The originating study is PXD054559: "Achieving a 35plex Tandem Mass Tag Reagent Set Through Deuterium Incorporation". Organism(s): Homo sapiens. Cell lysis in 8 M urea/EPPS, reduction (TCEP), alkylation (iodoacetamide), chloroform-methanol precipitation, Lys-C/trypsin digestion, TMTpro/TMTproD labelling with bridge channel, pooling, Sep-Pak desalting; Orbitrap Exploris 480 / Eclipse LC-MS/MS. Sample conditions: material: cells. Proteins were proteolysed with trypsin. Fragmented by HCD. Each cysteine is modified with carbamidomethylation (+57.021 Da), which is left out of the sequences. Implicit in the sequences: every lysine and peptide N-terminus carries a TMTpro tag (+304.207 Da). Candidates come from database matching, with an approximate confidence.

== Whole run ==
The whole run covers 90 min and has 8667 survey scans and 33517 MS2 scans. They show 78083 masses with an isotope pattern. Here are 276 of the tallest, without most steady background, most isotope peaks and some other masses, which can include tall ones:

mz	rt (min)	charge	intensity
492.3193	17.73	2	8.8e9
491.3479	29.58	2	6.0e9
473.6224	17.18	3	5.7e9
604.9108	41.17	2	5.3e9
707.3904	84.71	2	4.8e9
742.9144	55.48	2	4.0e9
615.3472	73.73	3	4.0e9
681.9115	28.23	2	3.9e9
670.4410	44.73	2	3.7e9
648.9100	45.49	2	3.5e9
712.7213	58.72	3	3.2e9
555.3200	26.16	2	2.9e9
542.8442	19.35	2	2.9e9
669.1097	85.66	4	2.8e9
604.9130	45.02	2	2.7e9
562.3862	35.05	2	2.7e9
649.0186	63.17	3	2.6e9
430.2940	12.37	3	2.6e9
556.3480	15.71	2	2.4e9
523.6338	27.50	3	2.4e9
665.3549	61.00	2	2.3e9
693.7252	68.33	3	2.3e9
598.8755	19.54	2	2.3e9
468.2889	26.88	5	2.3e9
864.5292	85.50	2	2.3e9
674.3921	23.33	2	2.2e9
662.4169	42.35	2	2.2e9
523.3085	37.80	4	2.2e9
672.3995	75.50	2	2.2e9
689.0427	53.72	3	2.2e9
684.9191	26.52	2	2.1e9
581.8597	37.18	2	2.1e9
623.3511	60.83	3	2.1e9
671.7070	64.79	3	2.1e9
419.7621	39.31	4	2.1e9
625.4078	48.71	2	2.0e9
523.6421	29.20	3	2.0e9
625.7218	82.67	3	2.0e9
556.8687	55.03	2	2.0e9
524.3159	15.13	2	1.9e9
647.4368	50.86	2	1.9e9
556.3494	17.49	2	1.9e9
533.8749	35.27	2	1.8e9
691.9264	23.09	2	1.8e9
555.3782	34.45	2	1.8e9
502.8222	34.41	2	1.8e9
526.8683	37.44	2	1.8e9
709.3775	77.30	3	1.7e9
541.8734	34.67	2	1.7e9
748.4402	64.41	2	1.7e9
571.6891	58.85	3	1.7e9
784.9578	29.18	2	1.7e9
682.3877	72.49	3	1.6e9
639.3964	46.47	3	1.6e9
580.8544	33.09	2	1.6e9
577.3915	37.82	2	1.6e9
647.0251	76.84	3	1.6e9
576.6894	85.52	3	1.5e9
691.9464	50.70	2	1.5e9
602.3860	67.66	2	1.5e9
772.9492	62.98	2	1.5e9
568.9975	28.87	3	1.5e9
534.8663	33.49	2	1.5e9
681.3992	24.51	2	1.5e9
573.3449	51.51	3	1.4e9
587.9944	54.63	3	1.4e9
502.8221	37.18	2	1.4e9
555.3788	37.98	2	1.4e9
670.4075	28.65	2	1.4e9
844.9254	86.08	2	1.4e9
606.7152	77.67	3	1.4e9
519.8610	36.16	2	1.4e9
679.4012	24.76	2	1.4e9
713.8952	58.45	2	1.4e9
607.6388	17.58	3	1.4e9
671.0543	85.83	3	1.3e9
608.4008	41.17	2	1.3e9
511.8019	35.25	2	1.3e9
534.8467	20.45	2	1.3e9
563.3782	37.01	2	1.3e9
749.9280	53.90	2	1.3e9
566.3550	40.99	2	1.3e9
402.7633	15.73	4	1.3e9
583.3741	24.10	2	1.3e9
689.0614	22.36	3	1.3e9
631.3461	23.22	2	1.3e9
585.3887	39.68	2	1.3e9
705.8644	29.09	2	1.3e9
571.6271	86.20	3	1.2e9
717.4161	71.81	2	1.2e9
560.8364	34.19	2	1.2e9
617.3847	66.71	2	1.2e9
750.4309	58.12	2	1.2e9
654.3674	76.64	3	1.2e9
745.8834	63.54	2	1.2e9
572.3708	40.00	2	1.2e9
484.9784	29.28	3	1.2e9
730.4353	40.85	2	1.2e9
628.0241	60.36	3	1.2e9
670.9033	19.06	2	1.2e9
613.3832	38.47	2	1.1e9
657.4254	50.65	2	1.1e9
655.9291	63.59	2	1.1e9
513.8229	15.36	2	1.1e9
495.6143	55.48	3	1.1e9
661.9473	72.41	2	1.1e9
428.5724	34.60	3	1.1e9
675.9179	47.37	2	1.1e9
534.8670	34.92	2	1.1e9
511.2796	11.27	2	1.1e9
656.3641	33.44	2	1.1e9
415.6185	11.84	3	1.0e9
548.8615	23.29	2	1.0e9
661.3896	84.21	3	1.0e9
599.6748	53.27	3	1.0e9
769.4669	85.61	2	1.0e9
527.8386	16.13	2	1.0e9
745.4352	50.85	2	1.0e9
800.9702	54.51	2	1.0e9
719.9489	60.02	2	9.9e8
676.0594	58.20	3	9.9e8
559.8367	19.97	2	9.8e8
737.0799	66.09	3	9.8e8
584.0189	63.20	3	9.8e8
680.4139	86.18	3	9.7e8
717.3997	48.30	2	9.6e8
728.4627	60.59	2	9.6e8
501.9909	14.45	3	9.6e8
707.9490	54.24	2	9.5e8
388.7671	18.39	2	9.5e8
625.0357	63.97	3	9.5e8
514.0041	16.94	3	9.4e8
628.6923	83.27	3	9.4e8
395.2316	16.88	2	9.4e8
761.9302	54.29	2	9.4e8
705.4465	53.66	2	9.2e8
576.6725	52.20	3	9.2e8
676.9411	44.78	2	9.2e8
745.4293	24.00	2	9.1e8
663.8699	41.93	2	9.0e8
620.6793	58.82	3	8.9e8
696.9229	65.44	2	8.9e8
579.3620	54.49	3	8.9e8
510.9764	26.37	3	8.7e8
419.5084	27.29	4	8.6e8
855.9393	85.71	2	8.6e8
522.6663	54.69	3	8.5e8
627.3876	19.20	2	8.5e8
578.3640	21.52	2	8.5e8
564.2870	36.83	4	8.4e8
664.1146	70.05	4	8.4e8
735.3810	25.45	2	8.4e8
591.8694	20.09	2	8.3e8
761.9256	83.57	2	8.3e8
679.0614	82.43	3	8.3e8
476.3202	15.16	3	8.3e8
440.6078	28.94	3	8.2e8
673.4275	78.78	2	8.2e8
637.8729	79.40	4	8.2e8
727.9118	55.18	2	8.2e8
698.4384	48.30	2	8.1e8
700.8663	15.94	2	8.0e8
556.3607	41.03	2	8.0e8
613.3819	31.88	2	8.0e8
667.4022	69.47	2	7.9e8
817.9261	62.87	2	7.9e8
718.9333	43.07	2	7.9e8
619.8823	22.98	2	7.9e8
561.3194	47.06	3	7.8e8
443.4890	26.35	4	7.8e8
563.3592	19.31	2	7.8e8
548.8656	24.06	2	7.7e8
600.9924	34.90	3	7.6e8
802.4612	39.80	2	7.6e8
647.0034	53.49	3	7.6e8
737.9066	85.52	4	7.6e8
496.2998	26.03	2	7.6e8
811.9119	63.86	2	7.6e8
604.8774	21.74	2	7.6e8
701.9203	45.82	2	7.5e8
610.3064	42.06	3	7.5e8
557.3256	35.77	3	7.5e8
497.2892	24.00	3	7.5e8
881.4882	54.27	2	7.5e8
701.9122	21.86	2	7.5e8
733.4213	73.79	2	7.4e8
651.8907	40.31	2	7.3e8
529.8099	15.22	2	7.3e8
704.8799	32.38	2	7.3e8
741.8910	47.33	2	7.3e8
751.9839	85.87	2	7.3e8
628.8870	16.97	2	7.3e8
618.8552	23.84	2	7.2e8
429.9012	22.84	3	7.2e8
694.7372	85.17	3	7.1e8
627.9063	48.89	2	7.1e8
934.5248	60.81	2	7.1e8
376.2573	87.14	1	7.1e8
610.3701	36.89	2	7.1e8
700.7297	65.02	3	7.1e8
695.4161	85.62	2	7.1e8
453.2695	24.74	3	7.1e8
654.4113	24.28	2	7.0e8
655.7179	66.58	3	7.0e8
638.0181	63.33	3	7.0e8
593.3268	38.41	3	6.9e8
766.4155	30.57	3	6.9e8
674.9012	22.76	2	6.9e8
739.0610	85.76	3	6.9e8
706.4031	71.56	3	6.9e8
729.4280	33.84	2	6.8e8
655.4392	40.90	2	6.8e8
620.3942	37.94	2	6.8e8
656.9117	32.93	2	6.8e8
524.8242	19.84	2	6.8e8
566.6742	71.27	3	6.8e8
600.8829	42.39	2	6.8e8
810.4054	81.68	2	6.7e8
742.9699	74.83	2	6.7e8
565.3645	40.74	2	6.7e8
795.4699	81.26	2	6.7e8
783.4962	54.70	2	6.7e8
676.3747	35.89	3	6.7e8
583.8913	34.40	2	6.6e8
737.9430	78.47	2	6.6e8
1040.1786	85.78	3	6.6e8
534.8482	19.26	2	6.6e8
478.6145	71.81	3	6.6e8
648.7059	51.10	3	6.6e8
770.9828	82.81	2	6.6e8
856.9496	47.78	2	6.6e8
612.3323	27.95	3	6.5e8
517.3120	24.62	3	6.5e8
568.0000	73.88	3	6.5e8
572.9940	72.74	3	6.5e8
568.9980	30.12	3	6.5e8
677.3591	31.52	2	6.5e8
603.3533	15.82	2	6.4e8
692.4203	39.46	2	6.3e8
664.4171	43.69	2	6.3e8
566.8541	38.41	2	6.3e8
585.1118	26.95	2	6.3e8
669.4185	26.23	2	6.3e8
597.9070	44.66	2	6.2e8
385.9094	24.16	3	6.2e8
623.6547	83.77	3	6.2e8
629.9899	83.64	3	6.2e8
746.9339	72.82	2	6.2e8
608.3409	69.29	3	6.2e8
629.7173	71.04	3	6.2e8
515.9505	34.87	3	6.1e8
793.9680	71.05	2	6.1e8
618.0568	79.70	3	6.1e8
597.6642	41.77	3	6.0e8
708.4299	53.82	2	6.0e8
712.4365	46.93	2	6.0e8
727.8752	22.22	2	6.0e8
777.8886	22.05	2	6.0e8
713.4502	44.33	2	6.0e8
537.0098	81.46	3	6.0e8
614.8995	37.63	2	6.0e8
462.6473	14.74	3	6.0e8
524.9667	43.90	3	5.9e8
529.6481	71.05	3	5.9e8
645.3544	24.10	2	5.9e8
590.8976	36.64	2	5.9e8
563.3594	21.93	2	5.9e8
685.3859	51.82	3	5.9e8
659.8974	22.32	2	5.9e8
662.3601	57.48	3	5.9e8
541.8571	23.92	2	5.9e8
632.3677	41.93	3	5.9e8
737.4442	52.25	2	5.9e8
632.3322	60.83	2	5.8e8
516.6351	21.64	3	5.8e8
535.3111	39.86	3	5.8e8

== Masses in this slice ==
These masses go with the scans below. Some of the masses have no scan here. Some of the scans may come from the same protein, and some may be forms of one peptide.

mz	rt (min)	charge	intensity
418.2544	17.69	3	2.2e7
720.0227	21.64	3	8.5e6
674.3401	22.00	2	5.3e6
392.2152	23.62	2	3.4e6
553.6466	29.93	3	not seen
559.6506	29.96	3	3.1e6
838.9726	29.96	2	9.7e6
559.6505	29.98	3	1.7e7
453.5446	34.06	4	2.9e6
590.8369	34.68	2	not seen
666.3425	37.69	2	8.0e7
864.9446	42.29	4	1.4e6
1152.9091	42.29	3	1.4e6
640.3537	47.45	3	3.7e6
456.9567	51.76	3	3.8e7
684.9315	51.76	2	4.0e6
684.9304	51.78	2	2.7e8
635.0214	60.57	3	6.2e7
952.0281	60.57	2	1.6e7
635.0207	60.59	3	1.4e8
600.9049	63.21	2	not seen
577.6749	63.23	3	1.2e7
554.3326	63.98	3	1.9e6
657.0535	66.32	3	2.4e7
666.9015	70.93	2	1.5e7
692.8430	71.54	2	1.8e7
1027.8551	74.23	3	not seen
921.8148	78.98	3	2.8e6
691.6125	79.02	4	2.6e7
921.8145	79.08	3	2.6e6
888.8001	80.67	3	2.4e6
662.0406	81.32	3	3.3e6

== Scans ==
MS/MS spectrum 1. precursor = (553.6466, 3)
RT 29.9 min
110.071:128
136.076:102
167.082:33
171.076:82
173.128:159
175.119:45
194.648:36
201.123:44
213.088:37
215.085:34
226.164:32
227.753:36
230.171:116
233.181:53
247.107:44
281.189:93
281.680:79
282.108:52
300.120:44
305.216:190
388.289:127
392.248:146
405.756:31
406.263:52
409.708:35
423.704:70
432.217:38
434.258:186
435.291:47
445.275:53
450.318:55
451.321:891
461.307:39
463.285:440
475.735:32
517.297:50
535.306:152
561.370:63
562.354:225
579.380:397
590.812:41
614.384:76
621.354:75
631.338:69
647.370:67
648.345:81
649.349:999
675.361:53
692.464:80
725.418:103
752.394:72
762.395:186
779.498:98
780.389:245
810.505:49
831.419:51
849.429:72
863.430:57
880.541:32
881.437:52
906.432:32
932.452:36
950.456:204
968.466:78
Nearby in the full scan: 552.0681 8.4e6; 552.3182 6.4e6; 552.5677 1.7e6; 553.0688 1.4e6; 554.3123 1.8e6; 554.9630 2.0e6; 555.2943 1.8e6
Matched peaks: {"imm(Y)": 136.076, "y1++": 226.164, "internal-PSD-H2O": 282.108, "internal-PSD": 300.120, "tag ion": 305.216, "b1": 392.248, "y4++": 405.756, "a2": 435.291, "b2-H2O": 445.275, "y1": 451.321, "b2": 463.285, "y2": 614.384, "b4": 647.370, "b5": 762.395, "y4": 810.505, "b6-H2O": 831.419, "b6": 849.429}
Assignment: SAPSDSLT[Dehydrated]YK (confidence 0.85) or something else (confidence 0.15)
Protein: Rab3 GTPase-activating protein catalytic subunit (RAB3GAP1, Q15042)

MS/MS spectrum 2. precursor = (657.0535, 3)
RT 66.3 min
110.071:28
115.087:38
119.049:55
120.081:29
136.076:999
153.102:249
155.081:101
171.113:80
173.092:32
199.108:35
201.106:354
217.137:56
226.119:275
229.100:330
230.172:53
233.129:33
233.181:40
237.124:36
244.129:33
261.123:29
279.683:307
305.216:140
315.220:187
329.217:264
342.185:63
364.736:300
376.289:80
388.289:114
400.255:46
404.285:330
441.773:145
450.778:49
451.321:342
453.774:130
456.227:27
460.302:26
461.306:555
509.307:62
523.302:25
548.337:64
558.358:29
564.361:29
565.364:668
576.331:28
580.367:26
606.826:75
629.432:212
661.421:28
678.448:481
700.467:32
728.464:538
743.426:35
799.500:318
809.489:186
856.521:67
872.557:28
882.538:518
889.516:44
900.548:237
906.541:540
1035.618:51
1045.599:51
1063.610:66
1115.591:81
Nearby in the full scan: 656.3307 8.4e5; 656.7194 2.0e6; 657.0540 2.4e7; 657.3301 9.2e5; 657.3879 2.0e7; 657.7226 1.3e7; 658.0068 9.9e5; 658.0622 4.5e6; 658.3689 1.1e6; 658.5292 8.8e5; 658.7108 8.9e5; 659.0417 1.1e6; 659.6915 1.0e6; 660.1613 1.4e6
Matched peaks: {"imm(Y)": 136.076, "internal-GP": 155.081, "internal-VA": 171.113, "internal-AT": 173.092, "internal-PM-CO": 201.106, "internal-AAT-H2O": 226.119, "internal-PM": 229.100, "internal-YP-CO": 233.129, "internal-AAT": 244.129, "internal-YP": 261.123, "tag ion": 305.216, "internal-PML": 342.185, "a1": 376.289, "b1": 404.285, "y1": 451.321, "y5++": 453.774, "internal-PMLN": 456.227, "b2": 461.306, "y2-NH3": 548.337, "b3": 558.358, "y2": 565.364, "y3-NH3": 661.421, "y3": 678.448, "a5": 700.467, "b5": 728.464, "b6": 799.500, "y4": 809.489, "a7": 872.557, "b7-H2O": 882.538, "y5-NH3": 889.516, "b7": 900.548, "y5": 906.541, "a8": 1035.618, "b8-H2O": 1045.599, "b8": 1063.610}
Assignment: VGPVAATYPMLNK (confidence 0.99)
Protein: Inositol-3-phosphate synthase 1 (ISYNA1, Q9NPH2)

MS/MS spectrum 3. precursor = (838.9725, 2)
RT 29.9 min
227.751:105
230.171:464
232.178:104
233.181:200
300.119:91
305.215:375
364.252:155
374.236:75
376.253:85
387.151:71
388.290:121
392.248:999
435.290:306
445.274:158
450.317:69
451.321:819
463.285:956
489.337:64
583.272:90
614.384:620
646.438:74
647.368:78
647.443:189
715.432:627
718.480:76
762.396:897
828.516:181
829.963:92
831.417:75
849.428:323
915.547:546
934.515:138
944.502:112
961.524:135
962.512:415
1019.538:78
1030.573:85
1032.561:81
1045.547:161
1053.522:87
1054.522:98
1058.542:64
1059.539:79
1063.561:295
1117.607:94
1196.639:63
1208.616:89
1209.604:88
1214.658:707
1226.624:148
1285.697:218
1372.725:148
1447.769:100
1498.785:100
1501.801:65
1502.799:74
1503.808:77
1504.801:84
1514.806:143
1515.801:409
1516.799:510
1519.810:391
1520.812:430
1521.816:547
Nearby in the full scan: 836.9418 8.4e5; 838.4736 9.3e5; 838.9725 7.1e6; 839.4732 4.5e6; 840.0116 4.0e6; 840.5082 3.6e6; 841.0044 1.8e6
Compared with scan 1, the neutral mass is about 18.01 Da heavier. Shared peaks include scan 1's b1, b2, b4, b5, b6, y1 and y2. Shifted by that mass: scan 1's y4 to 828.516.
Matched peaks: {"internal-PSD": 300.119, "tag ion": 305.215, "a1": 364.252, "internal-PSDS": 387.151, "b1": 392.248, "a2": 435.290, "b2-H2O": 445.274, "y1": 451.321, "b2": 463.285, "y2": 614.384, "b4": 647.368, "y3": 715.432, "b5": 762.396, "y4": 828.516, "precursor-H2O++": 829.963, "b6-H2O": 831.417, "b6": 849.428, "y5": 915.547, "a7": 934.515, "b7-H2O": 944.502, "b7": 962.512, "y6": 1030.573, "b8-H2O": 1045.547, "b8": 1063.561, "y7": 1117.607, "y8-H2O": 1196.639, "b9-H2O": 1208.616, "y8": 1214.658, "b9": 1226.624, "y9": 1285.697}
Assignment: SAPSDSLTYK (confidence 0.99)
Protein: Rab3 GTPase-activating protein catalytic subunit (RAB3GAP1, Q15042)

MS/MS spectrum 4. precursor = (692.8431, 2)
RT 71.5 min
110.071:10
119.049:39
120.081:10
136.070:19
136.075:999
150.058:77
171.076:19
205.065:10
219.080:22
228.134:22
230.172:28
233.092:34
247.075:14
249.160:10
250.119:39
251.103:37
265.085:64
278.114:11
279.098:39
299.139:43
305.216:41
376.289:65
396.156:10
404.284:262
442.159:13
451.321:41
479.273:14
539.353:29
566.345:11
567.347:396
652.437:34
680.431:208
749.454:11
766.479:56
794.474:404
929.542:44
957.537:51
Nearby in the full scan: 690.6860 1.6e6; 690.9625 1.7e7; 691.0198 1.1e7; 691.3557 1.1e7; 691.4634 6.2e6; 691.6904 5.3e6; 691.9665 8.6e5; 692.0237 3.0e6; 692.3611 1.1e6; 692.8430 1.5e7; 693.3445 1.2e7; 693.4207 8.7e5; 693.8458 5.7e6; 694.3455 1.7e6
Matched peaks: {"imm(Y)": 136.075, "y1": 150.058, "internal-IN": 228.134, "y2-H2O": 247.075, "internal-NY-CO": 250.119, "internal-YD-CO": 251.103, "y2": 265.085, "internal-NY": 278.114, "internal-YD": 279.098, "tag ion": 305.216, "a1": 376.289, "b1": 404.284, "internal-YYD": 442.159, "a2": 539.353, "b2": 567.347, "a3": 652.437, "b3": 680.431, "a4": 766.479, "b4": 794.474, "a5": 929.542, "b5": 957.537}
Assignment: VYINYYDM (confidence 0.99)
Protein: Macrophage migration inhibitory factor (MIF, P14174)

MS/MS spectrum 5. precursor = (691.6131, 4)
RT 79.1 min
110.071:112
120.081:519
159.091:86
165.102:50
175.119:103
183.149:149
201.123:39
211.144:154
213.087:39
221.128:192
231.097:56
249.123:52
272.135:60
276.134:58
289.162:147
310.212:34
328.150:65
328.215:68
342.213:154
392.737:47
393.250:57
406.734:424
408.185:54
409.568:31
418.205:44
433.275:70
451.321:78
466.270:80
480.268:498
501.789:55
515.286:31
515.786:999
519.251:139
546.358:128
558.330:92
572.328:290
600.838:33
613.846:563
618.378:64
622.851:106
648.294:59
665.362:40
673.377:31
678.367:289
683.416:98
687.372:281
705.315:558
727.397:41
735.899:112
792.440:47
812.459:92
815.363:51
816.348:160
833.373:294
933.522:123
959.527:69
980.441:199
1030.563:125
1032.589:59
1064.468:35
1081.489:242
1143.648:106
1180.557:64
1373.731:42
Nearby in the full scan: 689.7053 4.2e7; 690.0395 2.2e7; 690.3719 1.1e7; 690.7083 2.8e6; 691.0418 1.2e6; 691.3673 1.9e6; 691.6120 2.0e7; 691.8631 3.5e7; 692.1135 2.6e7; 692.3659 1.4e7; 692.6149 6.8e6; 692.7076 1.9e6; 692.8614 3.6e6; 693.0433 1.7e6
Matched peaks: {"imm(H)": 110.071, "imm(F)": 120.081, "y1": 175.119, "internal-PL-CO": 183.149, "internal-VT": 201.123, "internal-PL": 211.144, "internal-TE-H2O": 213.087, "internal-TF-CO": 221.128, "internal-TE": 231.097, "internal-TF": 249.123, "y2-NH3": 272.135, "internal-FQ": 276.134, "y2": 289.162, "internal-PLV": 310.212, "internal-TEP": 328.150, "b3++": 342.213, "b4++": 406.734, "y7-H2O++": 408.185, "y3": 418.205, "b1": 433.275, "b5++": 480.268, "b6++": 515.786, "y4": 519.251, "b2": 546.358, "internal-PLVTF": 558.330, "b7++": 572.328, "b8-H2O++": 613.846, "b8++": 622.851, "y5": 648.294, "b9-H2O++": 678.367, "b3": 683.416, "b9++": 687.372, "y6": 705.315, "b10++": 735.899, "b11++": 792.440, "b4": 812.459, "y7-H2O": 815.363, "y7-NH3": 816.348, "y7": 833.373, "b5": 959.527, "y8": 980.441, "b6": 1030.563, "y9-NH3": 1064.468, "y9": 1081.489, "b7": 1143.648, "y10": 1180.557, "b9": 1373.731}
Assignment: QLHEFAITEPLVTFQGETENR (confidence 0.99)
Protein: Centrosomal protein of 55 kDa (CEP55, Q53EZ4)

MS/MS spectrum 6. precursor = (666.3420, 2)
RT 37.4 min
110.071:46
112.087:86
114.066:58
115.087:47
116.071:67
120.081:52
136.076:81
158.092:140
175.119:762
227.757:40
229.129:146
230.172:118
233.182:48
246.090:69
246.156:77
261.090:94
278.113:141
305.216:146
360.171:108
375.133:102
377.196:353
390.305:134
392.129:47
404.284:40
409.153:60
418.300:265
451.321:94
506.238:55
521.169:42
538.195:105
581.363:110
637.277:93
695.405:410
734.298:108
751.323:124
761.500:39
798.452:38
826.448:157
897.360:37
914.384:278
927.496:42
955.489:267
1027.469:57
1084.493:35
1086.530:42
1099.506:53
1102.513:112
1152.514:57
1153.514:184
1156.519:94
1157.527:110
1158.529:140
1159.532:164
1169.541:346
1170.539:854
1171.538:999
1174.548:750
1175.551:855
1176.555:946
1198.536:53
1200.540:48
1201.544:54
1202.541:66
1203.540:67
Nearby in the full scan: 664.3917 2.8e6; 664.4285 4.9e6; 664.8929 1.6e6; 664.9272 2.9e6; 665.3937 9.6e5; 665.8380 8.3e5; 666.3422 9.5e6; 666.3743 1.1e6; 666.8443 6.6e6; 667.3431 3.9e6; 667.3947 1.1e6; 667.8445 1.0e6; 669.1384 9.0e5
Matched peaks: {"imm(R-NH3)": 112.087, "imm(Y)": 136.076, "y1-NH3": 158.092, "y1": 175.119, "y2-NH3": 229.129, "y2": 246.156, "tag ion": 305.216, "y3-NH3": 360.171, "internal-NME": 375.133, "y3": 377.196, "a1": 390.305, "internal-MEM": 392.129, "internal-YNM": 409.153, "b1": 418.300, "y4": 506.238, "internal-YNME": 538.195, "b2": 581.363, "y5": 637.277, "b3": 695.405, "y6-NH3": 734.298, "y6": 751.323, "a4": 798.452, "b4": 826.448, "y7-NH3": 897.360, "y7": 914.384, "a5": 927.496, "b5": 955.489, "b6": 1086.530}
Assignment: IYNMEMAR (confidence 0.99)
Protein: Small ribosomal subunit protein bS21m (MRPS21, P82921)

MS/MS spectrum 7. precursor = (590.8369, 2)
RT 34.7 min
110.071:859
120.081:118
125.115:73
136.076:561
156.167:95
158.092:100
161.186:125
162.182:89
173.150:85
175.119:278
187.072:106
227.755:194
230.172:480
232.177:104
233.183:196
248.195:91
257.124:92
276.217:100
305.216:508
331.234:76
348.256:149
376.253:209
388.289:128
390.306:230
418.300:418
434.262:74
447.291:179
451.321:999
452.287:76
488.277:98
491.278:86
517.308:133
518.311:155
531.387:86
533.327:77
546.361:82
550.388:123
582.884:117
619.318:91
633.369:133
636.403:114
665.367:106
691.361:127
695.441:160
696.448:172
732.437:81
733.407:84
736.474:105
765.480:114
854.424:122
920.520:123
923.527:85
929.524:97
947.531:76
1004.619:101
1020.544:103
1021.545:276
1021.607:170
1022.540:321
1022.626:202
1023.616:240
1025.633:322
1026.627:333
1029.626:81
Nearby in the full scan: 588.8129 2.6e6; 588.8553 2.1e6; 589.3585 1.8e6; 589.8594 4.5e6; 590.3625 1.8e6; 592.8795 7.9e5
Matched peaks: nothing assigned
Assignment: unknown

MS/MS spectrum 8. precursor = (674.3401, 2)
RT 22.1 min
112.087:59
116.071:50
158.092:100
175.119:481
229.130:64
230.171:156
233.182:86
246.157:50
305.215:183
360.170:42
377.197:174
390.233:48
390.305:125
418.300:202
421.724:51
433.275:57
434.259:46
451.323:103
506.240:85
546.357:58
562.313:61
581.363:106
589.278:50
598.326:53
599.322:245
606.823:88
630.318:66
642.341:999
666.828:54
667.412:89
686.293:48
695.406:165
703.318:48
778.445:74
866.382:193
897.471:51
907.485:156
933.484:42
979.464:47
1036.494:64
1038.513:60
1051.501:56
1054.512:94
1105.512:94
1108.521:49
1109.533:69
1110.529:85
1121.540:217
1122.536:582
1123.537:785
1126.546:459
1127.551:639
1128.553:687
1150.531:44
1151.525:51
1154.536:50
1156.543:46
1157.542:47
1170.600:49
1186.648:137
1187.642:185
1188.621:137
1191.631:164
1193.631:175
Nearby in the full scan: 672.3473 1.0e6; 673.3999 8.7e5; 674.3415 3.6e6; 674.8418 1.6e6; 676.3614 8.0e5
Relative to scan 6, the neutral mass is about 16.00 Da heavier. Recurring here: scan 6's b1, b2, b3, y1, y2, y3 and y4.
Matched peaks: {"imm(R-NH3)": 112.087, "y1-NH3": 158.092, "y1": 175.119, "y2-NH3": 229.130, "y2": 246.157, "tag ion": 305.215, "y3-NH3": 360.170, "y3": 377.197, "a1": 390.305, "b1": 418.300, "y4": 506.240, "b2": 581.363, "y5-CH4SO": 589.278, "precursor-CH4SO++": 642.341, "a3": 667.412, "b3": 695.406, "y6-CH4SO": 703.318, "b4-CH4SO": 778.445, "y7-CH4SO": 866.382, "b5-CH4SO": 907.485, "b7-NH3": 1156.543, "b7-NH3 13C": 1157.542}
Assignment: IYNM[Oxidation]EMAR (confidence 0.99)
Protein: Small ribosomal subunit protein bS21m (MRPS21, P82921)

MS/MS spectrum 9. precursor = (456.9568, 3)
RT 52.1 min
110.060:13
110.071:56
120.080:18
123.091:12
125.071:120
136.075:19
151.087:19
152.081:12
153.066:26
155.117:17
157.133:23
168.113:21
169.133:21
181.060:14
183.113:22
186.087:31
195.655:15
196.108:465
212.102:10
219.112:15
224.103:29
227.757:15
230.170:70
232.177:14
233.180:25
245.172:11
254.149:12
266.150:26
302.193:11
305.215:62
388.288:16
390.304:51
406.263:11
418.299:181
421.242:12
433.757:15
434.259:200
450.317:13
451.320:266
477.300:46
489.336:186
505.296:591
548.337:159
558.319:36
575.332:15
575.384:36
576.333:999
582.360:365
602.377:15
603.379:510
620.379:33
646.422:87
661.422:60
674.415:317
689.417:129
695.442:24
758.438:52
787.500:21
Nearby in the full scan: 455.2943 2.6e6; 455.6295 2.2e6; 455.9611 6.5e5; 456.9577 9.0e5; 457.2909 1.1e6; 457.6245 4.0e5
Matched peaks: {"tag ion": 305.215, "a1": 390.304, "b1": 418.299, "y1": 451.320, "b2": 489.336, "a3": 575.384, "y2": 582.360, "b3": 603.379, "a4": 646.422, "b4": 674.415, "y3": 695.442, "b5": 787.500}
Assignment: IANAIMK (confidence 0.99)
Protein: Fumarate hydratase, mitochondrial (FH, P07954)

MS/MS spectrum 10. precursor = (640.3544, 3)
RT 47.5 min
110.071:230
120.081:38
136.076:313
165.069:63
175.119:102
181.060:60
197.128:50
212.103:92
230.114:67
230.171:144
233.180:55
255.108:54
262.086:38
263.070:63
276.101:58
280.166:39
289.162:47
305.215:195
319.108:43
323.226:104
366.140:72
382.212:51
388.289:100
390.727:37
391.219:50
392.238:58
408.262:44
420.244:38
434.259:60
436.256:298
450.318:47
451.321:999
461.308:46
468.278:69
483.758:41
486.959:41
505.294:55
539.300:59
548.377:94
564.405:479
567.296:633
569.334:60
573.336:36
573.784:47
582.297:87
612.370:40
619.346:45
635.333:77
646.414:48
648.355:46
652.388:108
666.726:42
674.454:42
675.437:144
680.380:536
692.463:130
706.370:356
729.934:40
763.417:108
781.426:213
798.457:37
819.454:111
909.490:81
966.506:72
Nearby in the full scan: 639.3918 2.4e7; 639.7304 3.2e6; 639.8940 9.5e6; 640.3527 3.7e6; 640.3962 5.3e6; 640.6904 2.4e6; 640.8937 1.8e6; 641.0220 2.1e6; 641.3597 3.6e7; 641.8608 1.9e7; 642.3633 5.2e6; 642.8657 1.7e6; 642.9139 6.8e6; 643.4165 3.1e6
Matched peaks: {"internal-TQ-H2O": 212.103, "internal-TQ": 230.114, "internal-NM[Oxidation]": 262.086, "internal-M[Oxidation]Q": 276.101, "tag ion": 305.215, "internal-GNM[Oxidation]": 319.108, "a1": 408.262, "b1": 436.256, "y1": 451.321, "a2": 539.300, "y2": 564.405, "b2": 567.296, "a3": 652.388, "y3-H2O": 674.454, "y3-NH3": 675.437, "b3": 680.380, "y3": 692.463, "b4-H2O": 763.417, "b4": 781.426, "b5": 909.490, "b6": 966.506}
Assignment: MMITQGNM[Oxidation]QLK (confidence 0.99)
Protein: LYR motif-containing protein 2 (LYRM2, Q9NU23)

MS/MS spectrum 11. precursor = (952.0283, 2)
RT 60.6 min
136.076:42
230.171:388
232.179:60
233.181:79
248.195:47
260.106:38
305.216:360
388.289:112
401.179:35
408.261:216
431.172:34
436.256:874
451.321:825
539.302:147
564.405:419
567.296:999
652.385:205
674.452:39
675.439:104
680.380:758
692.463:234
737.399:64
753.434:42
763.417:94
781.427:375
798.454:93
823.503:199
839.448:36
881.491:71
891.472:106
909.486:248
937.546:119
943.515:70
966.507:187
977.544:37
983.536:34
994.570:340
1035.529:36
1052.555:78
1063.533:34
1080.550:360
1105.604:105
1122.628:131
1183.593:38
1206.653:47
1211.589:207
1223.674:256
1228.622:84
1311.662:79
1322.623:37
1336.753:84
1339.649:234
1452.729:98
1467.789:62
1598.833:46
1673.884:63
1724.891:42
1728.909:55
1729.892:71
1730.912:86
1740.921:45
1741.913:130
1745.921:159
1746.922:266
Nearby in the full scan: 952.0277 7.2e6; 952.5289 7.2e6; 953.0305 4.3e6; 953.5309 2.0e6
Against scan 10, this peptide measures about 16.00 Da lighter. The peaks in common include scan 10's b2, b3, b4, b5, b6, y1, y2 and y3.
Matched peaks: {"internal-MQ": 260.106, "tag ion": 305.216, "internal-TQGN": 401.179, "a1": 408.261, "internal-QGNM": 431.172, "b1": 436.256, "y1": 451.321, "a2": 539.302, "y2": 564.405, "b2": 567.296, "a3": 652.385, "y3-H2O": 674.452, "y3-NH3": 675.439, "b3": 680.380, "y3": 692.463, "a4": 753.434, "b4-H2O": 763.417, "b4": 781.427, "y4": 823.503, "a5": 881.491, "b5-H2O": 891.472, "b5": 909.486, "y5": 937.546, "precursor-NH3++": 943.515, "b6": 966.507, "y6-NH3": 977.544, "y6": 994.570, "a7": 1052.555, "b7-NH3": 1063.533, "b7": 1080.550, "y7-NH3": 1105.604, "y7": 1122.628, "a8": 1183.593, "y8-NH3": 1206.653, "b8": 1211.589, "y8": 1223.674, "a9": 1311.662, "b9-NH3": 1322.623, "y9": 1336.753, "b9": 1339.649, "b10": 1452.729, "y10": 1467.789}
Assignment: MMITQGNMQLK (confidence 0.99)
Protein: LYR motif-containing protein 2 (LYRM2, Q9NU23)

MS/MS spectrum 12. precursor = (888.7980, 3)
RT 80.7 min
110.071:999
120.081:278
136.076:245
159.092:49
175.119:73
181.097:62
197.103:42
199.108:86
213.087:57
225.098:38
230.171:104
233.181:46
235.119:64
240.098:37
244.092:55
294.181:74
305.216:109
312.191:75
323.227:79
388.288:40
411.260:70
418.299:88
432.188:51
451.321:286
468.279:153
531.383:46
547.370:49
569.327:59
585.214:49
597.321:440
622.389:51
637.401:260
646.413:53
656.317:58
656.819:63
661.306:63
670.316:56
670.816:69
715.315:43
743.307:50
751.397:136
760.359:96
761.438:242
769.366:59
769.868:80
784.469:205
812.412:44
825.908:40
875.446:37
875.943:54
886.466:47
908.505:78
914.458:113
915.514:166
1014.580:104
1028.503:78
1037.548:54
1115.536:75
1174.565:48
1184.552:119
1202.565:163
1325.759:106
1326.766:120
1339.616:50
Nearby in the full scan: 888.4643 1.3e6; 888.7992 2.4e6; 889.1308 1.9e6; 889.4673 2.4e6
Matched peaks: {"imm(H)": 110.071, "imm(F)": 120.081, "imm(Y)": 136.076, "imm(W)": 159.092, "internal-PT-H2O": 181.097, "internal-SH-CO": 197.103, "internal-PT": 199.108, "internal-SH": 225.098, "internal-HP": 235.119, "internal-PTI-H2O": 294.181, "tag ion": 305.216, "internal-PTI": 312.191, "internal-PTIV": 411.260, "internal-PGYN": 432.188, "y1": 451.321, "b1": 468.279, "a2": 569.327, "b2": 597.321, "y2": 637.401, "b9-H2O++": 661.306, "b9++": 670.316, "b9++ 13C": 670.816, "b4": 751.397, "b11-H2O++": 760.359, "b11++": 769.366, "b11++ 13C": 769.868, "y3": 784.469, "b12++": 825.908, "b13++": 875.446, "b13++ 13C": 875.943, "a5": 886.466, "b5": 914.458, "y4": 915.514, "y5": 1014.580, "b6": 1028.503, "b7": 1115.536, "a8": 1174.565, "b8-H2O": 1184.552, "b8": 1202.565, "y8": 1325.759, "y8 13C": 1326.766, "b9": 1339.616}
Assignment: YEPGYNSSHPTIVMFWK (confidence 0.99)
Protein: E3 ISG15--protein ligase HERC5 (HERC5, Q9UII4)

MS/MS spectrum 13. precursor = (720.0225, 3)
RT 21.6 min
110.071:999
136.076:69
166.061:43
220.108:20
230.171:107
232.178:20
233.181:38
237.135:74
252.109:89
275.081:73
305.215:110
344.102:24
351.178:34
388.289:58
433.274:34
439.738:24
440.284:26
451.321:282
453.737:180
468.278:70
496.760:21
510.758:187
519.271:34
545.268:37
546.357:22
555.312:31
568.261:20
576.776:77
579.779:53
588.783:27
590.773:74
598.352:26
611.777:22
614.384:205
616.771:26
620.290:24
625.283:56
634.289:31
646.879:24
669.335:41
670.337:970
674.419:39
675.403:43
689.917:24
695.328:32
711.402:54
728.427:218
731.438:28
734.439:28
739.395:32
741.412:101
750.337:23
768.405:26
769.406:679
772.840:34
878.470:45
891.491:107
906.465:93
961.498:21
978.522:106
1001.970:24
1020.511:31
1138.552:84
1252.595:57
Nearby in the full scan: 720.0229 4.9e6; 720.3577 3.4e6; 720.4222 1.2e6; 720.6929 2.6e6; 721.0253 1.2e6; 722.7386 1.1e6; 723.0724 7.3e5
Matched peaks: {"imm(H)": 110.071, "imm(Y)": 136.076, "internal-VH": 237.135, "internal-HN": 252.109, "internal-NC": 275.081, "tag ion": 305.215, "internal-VHN": 351.178, "a1": 440.284, "y1": 451.321, "b5++": 453.737, "b1": 468.278, "b6++": 510.758, "b2": 555.312, "b7++": 590.773, "y2": 614.384, "b8-H2O++": 625.283, "b8++": 634.289, "b3": 670.337, "y8++": 695.328, "y3-NH3": 711.402, "y3": 728.427, "a4": 741.412, "b4": 769.406, "b10++": 772.840, "a5": 878.470, "y4": 891.491, "b5": 906.465, "y5-NH3": 961.498, "y5": 978.522, "b6": 1020.511, "y6": 1138.552, "y7": 1252.595}
Assignment: YSDVHNCSYNYK (confidence 0.99)
Protein: AN1-type zinc finger protein 6 (ZFAND6, Q6FIF0)

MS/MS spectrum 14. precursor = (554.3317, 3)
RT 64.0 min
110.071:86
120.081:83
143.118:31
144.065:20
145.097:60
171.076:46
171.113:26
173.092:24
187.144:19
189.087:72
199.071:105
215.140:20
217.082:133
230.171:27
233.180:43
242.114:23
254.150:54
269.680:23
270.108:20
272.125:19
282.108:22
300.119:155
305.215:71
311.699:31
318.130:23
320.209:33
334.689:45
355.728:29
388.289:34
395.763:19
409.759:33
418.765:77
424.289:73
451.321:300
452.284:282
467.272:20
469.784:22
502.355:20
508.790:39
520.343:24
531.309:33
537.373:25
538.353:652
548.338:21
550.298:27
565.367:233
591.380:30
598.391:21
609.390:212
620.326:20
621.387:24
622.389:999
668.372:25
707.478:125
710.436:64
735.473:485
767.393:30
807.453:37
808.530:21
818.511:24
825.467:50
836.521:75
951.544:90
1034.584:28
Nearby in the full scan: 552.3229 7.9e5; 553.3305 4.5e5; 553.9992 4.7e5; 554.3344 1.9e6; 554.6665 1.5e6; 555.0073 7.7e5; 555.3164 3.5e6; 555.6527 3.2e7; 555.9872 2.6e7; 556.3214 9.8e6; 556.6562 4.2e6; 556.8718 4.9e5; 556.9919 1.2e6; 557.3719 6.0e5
Matched peaks: {"imm(F)": 120.081, "internal-LG-CO": 143.118, "internal-TA-CO": 145.097, "internal-LG": 171.113, "internal-TA": 173.092, "internal-LT-CO": 187.144, "internal-TD-CO": 189.087, "internal-TD-H2O": 199.071, "internal-LT": 215.140, "internal-TD": 217.082, "y2++": 269.680, "internal-TDT-H2O": 300.119, "tag ion": 305.215, "internal-TDT": 318.130, "a1": 424.289, "y1": 451.321, "b1": 452.284, "y2-H2O": 520.343, "a2": 537.373, "y2": 538.353, "b2": 565.367, "y3-H2O": 591.380, "y3": 609.390, "b3": 622.389, "a4": 707.478, "y4": 710.436, "b4": 735.473, "y5-H2O": 807.453, "a5": 808.530, "b5-H2O": 818.511, "y5": 825.467, "b5": 836.521, "b6": 951.544, "b7-H2O": 1034.584}
Assignment: FLGLTDTASK (confidence 0.99)
Protein: Ras-related protein Rab-20 (RAB20, Q9NX57)

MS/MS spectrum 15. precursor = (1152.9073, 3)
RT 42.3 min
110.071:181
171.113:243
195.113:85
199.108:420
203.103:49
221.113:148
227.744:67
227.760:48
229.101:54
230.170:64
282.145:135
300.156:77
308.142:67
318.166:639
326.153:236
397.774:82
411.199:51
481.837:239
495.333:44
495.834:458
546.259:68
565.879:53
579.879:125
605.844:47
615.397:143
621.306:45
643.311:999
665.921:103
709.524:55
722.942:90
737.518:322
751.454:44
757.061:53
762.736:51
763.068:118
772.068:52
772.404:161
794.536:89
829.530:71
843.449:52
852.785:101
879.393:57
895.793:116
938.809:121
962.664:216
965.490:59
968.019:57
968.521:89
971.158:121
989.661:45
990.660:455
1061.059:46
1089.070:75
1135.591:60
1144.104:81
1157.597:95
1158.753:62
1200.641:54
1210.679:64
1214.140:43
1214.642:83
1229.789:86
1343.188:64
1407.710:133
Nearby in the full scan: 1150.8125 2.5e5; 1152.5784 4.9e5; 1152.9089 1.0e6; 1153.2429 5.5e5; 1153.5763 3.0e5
Matched peaks: {"imm(H)": 110.071, "internal-PT-CO": 171.113, "internal-PP": 195.113, "internal-PT": 199.108, "y2-H2O": 203.103, "y2": 221.113, "internal-PM": 229.101, "y3-H2O": 300.156, "y3": 318.166, "internal-PPM": 326.153, "b2++": 397.774, "b4++": 495.834, "y5": 546.259, "b6++": 579.879, "b7++": 615.397, "y6": 643.311, "b8++": 665.921, "a1": 709.524, "b9++": 722.942, "b1": 737.518, "b10++": 751.454, "b2": 794.536, "a4": 962.664, "b14++": 968.019, "b14++ 13C": 968.521, "b4": 990.660, "b17++": 1089.070, "b18++": 1157.597, "b6": 1158.753, "b19++": 1214.140, "b19++ 13C": 1214.642, "b7": 1229.789, "b21++": 1343.188, "b22++": 1407.710}
Assignment: KGPVPAATNGCTGDANGHLQ[Deamidated]EEPPMPTT (confidence 0.70) or KGPVPAATNGCTGDAN[Deamidated]GHLQEEPPMPTT (confidence 0.15)
Protein: Inositol-3-phosphate synthase 1 (ISYNA1, Q9NPH2)

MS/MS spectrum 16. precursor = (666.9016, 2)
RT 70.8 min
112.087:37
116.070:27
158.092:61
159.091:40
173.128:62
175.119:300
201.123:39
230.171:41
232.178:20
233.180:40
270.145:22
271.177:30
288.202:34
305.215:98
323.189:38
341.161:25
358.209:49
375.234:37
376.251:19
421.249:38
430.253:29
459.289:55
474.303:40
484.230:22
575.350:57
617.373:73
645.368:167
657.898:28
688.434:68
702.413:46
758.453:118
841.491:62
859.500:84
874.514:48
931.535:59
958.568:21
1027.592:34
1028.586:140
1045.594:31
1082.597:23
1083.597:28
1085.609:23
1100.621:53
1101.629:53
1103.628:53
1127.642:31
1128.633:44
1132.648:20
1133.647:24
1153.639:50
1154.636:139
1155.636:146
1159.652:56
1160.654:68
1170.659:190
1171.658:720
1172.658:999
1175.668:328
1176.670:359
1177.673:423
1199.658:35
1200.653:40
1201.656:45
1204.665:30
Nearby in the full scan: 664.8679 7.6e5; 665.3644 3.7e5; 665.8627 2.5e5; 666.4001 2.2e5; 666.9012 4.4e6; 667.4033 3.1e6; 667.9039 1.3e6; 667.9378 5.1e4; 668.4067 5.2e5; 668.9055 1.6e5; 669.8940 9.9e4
Matched peaks: {"imm(R-NH3)": 112.087, "y1-NH3": 158.092, "imm(W)": 159.091, "y1": 175.119, "y2-NH3": 271.177, "y2": 288.202, "tag ion": 305.215, "y3-NH3": 358.209, "y3": 375.234, "b2": 459.289, "y4": 474.303, "y5": 575.350, "a3": 617.373, "b3": 645.368, "precursor-H2O++": 657.898, "y6": 688.434, "b4": 758.453, "b5-H2O": 841.491, "b5": 859.500, "y7": 874.514, "y8": 931.535, "b6": 958.568, "b7-H2O": 1027.592, "b7": 1045.594}
Assignment: PGWLTVSLR (confidence 0.99)
Protein: Delta(24)-sterol reductase (DHCR24, Q15392)

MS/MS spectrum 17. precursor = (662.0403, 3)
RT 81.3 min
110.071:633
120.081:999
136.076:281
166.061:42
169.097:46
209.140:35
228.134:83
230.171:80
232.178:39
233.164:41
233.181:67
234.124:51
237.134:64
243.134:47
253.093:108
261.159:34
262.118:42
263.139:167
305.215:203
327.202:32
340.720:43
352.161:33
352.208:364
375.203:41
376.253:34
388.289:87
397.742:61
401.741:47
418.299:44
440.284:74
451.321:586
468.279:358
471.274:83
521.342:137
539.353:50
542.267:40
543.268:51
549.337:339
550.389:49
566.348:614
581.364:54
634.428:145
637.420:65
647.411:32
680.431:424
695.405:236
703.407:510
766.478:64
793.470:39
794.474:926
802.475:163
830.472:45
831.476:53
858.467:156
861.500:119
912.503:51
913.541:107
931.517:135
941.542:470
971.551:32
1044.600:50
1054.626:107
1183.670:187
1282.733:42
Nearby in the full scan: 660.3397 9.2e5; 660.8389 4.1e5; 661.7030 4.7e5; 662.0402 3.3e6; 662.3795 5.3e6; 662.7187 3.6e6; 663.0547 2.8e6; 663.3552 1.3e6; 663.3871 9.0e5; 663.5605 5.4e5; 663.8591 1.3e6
Matched peaks: {"imm(F)": 120.081, "imm(Y)": 136.076, "tag ion": 305.215, "internal-IFN": 375.203, "a1": 440.284, "y1": 451.321, "b1": 468.279, "y2": 550.389, "b2": 581.364, "y3": 637.420, "b3": 695.405, "a4": 830.472, "b4": 858.467, "b5": 971.551}
Assignment: YINYIFNDSVK (confidence 0.99)
Protein: E3 ISG15--protein ligase HERC5 (HERC5, Q9UII4)
Further peaks fit a co-eluting peptide: YVLNFLEVHDK, charge 3, m/z 662.38; its peaks: y2 566.348, b3 680.431, y3 703.407, b4 794.474, y4 802.475, y5 931.517, b5 941.542, y6 1044.600, b6 1054.626, b7 1183.670, b8 1282.733

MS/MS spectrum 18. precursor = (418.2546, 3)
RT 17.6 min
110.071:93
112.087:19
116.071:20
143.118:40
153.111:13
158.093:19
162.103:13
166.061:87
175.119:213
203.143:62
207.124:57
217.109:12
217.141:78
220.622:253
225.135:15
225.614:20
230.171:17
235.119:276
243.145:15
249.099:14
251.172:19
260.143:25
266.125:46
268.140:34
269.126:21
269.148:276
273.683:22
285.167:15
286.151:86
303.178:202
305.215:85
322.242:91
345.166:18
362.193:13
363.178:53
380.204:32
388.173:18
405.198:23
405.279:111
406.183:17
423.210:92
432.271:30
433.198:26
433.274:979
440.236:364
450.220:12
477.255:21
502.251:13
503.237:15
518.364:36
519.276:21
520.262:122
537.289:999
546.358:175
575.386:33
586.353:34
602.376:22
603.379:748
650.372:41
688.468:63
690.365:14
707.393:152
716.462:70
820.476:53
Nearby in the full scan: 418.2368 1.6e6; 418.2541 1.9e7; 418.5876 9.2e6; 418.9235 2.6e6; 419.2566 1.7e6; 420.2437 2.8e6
Matched peaks: {"imm(H)": 110.071, "imm(R-NH3)": 112.087, "y1-NH3": 158.093, "y1": 175.119, "internal-PH-CO": 207.124, "y3++": 220.622, "internal-PH": 235.119, "internal-HQ": 266.125, "y4++": 269.148, "y2-H2O": 285.167, "y2-NH3": 286.151, "y2": 303.178, "tag ion": 305.215, "internal-PHQ": 363.178, "a1": 405.279, "y3-NH3": 423.210, "b1": 433.274, "y3": 440.236, "a2": 518.364, "y4-H2O": 519.276, "y4-NH3": 520.262, "y4": 537.289, "b2": 546.358, "a3": 575.386, "b3-NH3": 586.353, "b3": 603.379, "y5": 650.372, "a4": 688.468, "y6-NH3": 690.365, "y6": 707.393, "b4": 716.462, "y7": 820.476}
Assignment: QLGLPHQR (confidence 0.99)
Protein: Probable ATP-dependent RNA helicase DDX27 (DDX27, Q96GQ7)

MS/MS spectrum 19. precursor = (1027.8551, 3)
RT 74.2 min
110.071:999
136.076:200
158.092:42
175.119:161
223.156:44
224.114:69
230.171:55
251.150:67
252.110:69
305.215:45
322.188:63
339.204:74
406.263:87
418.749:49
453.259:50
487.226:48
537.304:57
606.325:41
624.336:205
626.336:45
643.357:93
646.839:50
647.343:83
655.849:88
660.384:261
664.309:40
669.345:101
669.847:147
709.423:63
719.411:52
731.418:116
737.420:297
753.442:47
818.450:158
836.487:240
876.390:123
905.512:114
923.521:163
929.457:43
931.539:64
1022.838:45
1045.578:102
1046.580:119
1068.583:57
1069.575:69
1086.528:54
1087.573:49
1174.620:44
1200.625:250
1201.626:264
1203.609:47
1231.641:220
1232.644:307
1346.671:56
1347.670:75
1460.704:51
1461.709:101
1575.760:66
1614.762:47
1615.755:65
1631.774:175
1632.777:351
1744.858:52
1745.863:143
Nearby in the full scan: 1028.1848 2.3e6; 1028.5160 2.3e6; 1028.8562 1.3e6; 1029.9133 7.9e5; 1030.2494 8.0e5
Matched peaks: {"imm(H)": 110.071, "imm(Y)": 136.076, "y1-NH3": 158.092, "y1": 175.119, "internal-HL-CO": 223.156, "internal-NH-CO": 224.114, "internal-HL": 251.150, "internal-NH": 252.110, "tag ion": 305.215, "y2": 322.188, "internal-PLQ": 339.204, "b1": 406.263, "b2": 537.304, "b3-H2O": 606.325, "b3": 624.336, "y5-NH3": 643.357, "y5": 660.384, "b9++": 669.345, "b9++ 13C": 669.847, "a4": 709.423, "b4-H2O": 719.411, "y6": 731.418, "b4": 737.420, "y7": 818.450, "b5": 836.487, "b6-H2O": 905.512, "b6": 923.521, "y8": 931.539, "y9": 1045.578, "y9 13C": 1046.580, "b7-H2O": 1068.583, "y10": 1174.620, "b8": 1200.625, "b8 13C": 1201.626, "y11": 1231.641, "y11 13C": 1232.644, "y12": 1346.671, "y12 13C": 1347.670, "y13": 1460.704, "y15-NH3": 1614.762, "y15-NH3 13C": 1615.755, "y15": 1631.774, "y16": 1744.858}
Assignment: TMSIVSYNHLGNNDGENLSAPLQFR (confidence 0.99)
Protein: Inositol-3-phosphate synthase 1 (ISYNA1, Q9NPH2)

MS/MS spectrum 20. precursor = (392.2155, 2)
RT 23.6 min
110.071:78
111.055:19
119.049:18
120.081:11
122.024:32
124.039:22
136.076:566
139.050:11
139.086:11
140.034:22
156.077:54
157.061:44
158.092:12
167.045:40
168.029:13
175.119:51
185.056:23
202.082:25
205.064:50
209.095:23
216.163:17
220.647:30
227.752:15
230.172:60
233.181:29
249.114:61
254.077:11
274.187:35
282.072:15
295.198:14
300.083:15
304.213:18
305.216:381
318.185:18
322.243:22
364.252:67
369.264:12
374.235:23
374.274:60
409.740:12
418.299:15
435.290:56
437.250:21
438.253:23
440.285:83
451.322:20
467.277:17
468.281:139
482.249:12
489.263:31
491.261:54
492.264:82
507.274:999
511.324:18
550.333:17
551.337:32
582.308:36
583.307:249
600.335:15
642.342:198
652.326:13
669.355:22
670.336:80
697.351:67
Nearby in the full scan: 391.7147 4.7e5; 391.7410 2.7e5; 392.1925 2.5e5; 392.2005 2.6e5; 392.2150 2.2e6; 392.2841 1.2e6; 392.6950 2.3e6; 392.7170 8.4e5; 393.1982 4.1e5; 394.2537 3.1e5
Matched peaks: nothing assigned
Assignment: unassigned

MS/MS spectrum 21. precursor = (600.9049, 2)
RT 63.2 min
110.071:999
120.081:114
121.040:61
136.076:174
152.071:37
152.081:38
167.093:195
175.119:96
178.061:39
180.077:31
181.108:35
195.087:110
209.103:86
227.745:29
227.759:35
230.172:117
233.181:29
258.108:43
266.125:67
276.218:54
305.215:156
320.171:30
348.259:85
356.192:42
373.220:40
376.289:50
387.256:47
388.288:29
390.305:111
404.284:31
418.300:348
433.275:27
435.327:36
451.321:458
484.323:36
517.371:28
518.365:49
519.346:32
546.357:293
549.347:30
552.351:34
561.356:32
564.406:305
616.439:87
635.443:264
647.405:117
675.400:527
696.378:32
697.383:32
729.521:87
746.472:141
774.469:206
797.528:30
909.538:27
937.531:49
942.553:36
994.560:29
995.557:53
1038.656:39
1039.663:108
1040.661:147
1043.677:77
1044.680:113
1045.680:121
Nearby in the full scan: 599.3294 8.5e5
Matched peaks: {"y1": 175.119, "tag ion": 305.215, "y3-NH3": 356.192, "y3": 373.220, "a1": 376.289, "b1": 404.284, "b2": 517.371, "b3": 616.439, "b4": 729.521, "y7": 797.528}
Assignment: VLVLVPTR (confidence 0.60) or something else (confidence 0.40)
Protein: Probable ATP-dependent RNA helicase DDX27 (DDX27, Q96GQ7), if the peptide is right

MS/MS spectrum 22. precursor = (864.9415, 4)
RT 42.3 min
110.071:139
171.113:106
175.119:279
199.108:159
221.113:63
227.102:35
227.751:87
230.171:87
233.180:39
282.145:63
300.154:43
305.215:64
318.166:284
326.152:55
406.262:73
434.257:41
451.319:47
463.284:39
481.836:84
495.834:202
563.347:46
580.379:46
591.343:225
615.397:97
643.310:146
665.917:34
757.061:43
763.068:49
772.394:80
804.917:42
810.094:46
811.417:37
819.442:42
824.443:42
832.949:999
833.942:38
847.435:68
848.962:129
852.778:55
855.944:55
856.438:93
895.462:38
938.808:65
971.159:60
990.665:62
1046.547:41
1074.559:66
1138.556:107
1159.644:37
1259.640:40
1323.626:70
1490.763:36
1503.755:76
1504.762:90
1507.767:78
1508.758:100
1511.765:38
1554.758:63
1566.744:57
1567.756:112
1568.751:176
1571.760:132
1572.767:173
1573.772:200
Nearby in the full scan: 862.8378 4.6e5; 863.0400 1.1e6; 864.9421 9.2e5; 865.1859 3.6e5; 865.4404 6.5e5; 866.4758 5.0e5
Matched peaks: {"imm(H)": 110.071, "y2": 221.113, "y3-H2O": 300.154, "tag ion": 305.215, "y3": 318.166, "b4++": 495.834, "b7++": 615.397, "y6": 643.310, "b8++": 665.917, "b21+++": 895.462, "b4": 990.665}
Assignment: KGPVPAATNGCTGDANGHLQEEPPMPTT selected as M+1 (confidence 0.45) or KGPVPAATNGCTGDAN[Deamidated]GHLQEEPPMPTT (confidence 0.25) or KGPVPAATN[Deamidated]GCTGDANGHLQEEPPMPTT (confidence 0.20)
Deamidation and a 13C precursor both add about 1 Da.
Protein: Inositol-3-phosphate synthase 1 (ISYNA1, Q9NPH2)

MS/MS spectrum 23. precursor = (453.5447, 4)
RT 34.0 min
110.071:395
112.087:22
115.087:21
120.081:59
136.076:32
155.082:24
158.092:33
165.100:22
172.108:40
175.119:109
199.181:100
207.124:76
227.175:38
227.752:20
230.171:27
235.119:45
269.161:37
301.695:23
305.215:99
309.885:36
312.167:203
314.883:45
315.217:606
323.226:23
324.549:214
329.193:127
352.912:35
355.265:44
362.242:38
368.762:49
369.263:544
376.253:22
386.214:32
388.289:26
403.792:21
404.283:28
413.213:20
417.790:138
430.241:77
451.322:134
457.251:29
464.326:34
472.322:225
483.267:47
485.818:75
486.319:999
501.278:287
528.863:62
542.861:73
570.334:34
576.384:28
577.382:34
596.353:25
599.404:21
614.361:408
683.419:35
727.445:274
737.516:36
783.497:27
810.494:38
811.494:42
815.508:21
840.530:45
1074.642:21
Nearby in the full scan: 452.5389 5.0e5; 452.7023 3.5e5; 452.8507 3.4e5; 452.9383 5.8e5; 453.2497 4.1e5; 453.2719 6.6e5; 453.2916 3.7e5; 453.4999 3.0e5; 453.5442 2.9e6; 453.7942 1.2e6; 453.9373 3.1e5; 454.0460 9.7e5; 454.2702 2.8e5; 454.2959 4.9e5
Matched peaks: {"imm(H)": 110.071, "imm(R-NH3)": 112.087, "internal-PG": 155.082, "y1-NH3": 158.092, "y3++": 165.100, "y1": 175.119, "internal-II-CO": 199.181, "internal-PH-CO": 207.124, "internal-II": 227.175, "internal-PH": 235.119, "tag ion": 305.215, "y3-NH3": 312.167, "b3+++": 324.549, "y3": 329.193, "b4+++": 362.242, "b1++": 369.263, "y4-NH3": 413.213, "b2++": 417.790, "y4": 430.241, "y5-H2O": 483.267, "b3++": 486.319, "y5": 501.278, "b4++": 542.861, "y6-H2O": 596.353, "b5++": 599.404, "y6": 614.361, "y7": 727.445, "b1": 737.516, "y8": 840.530, "y10": 1074.642}
Assignment: KPHIIIATPGR (confidence 0.99)
Protein: Probable ATP-dependent RNA helicase DDX47 (DDX47, Q9H0S4)

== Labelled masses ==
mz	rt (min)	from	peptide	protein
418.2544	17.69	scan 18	QLGLPHQR	DDX27
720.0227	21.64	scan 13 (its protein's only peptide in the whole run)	YSDVHNCSYNYK	ZFAND6 (rests on one peptide)
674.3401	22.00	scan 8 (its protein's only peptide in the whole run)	IYNM[Oxidation]EMAR	MRPS21 (rests on one peptide)
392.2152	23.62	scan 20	unknown	-
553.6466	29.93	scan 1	SAPSDSLT[Dehydrated]YK	RAB3GAP1
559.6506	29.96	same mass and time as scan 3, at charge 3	SAPSDSLTYK	RAB3GAP1
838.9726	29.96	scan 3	SAPSDSLTYK	RAB3GAP1
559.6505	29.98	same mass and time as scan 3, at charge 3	SAPSDSLTYK	RAB3GAP1
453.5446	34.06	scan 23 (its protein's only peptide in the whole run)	KPHIIIATPGR	DDX47 (rests on one peptide)
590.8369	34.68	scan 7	unknown	-
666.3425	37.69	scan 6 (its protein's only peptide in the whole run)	IYNMEMAR	MRPS21 (rests on one peptide)
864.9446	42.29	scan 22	KGPVPAATNGCTGDANGHLQEEPPMPTT selected as M+1 (uncertain)	ISYNA1
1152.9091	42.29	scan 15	KGPVPAATNGCTGDANGHLQ[Deamidated]EEPPMPTT (uncertain)	ISYNA1
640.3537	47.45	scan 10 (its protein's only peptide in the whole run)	MMITQGNM[Oxidation]QLK	LYRM2 (rests on one peptide)
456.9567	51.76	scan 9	IANAIMK	FH
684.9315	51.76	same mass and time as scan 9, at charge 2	IANAIMK	FH
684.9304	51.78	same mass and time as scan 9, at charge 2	IANAIMK	FH
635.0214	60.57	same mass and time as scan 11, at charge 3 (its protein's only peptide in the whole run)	MMITQGNMQLK	LYRM2 (rests on one peptide)
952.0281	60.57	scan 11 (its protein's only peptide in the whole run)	MMITQGNMQLK	LYRM2 (rests on one peptide)
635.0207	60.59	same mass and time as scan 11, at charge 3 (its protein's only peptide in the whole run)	MMITQGNMQLK	LYRM2 (rests on one peptide)
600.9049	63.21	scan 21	VLVLVPTR (uncertain)	DDX27, if the peptide is right
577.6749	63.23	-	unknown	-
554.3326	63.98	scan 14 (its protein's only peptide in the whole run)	FLGLTDTASK	RAB20 (rests on one peptide)
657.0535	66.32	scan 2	VGPVAATYPMLNK	ISYNA1
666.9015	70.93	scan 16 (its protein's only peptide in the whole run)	PGWLTVSLR	DHCR24 (rests on one peptide)
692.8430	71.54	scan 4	VYINYYDM	MIF
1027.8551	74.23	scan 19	TMSIVSYNHLGNNDGENLSAPLQFR	ISYNA1
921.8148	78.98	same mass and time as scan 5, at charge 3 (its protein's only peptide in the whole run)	QLHEFAITEPLVTFQGETENR	CEP55 (rests on one peptide)
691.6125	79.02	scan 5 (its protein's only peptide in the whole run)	QLHEFAITEPLVTFQGETENR	CEP55 (rests on one peptide)
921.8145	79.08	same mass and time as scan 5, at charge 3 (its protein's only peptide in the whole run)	QLHEFAITEPLVTFQGETENR	CEP55 (rests on one peptide)
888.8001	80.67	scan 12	YEPGYNSSHPTIVMFWK	HERC5
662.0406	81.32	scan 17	YINYIFNDSVK	HERC5

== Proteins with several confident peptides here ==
- Scans 2, 15, 19 and 22: 3 peptides of Inositol-3-phosphate synthase 1 (ISYNA1, Q9NPH2). These scans cover residues 326-350 and 518-558 of its 558 residues.
- Scans 12 and 17: 2 peptides of E3 ISG15--protein ligase HERC5 (HERC5, Q9UII4). These scans cover residues 868-878 and 926-942 of its 1024 residues.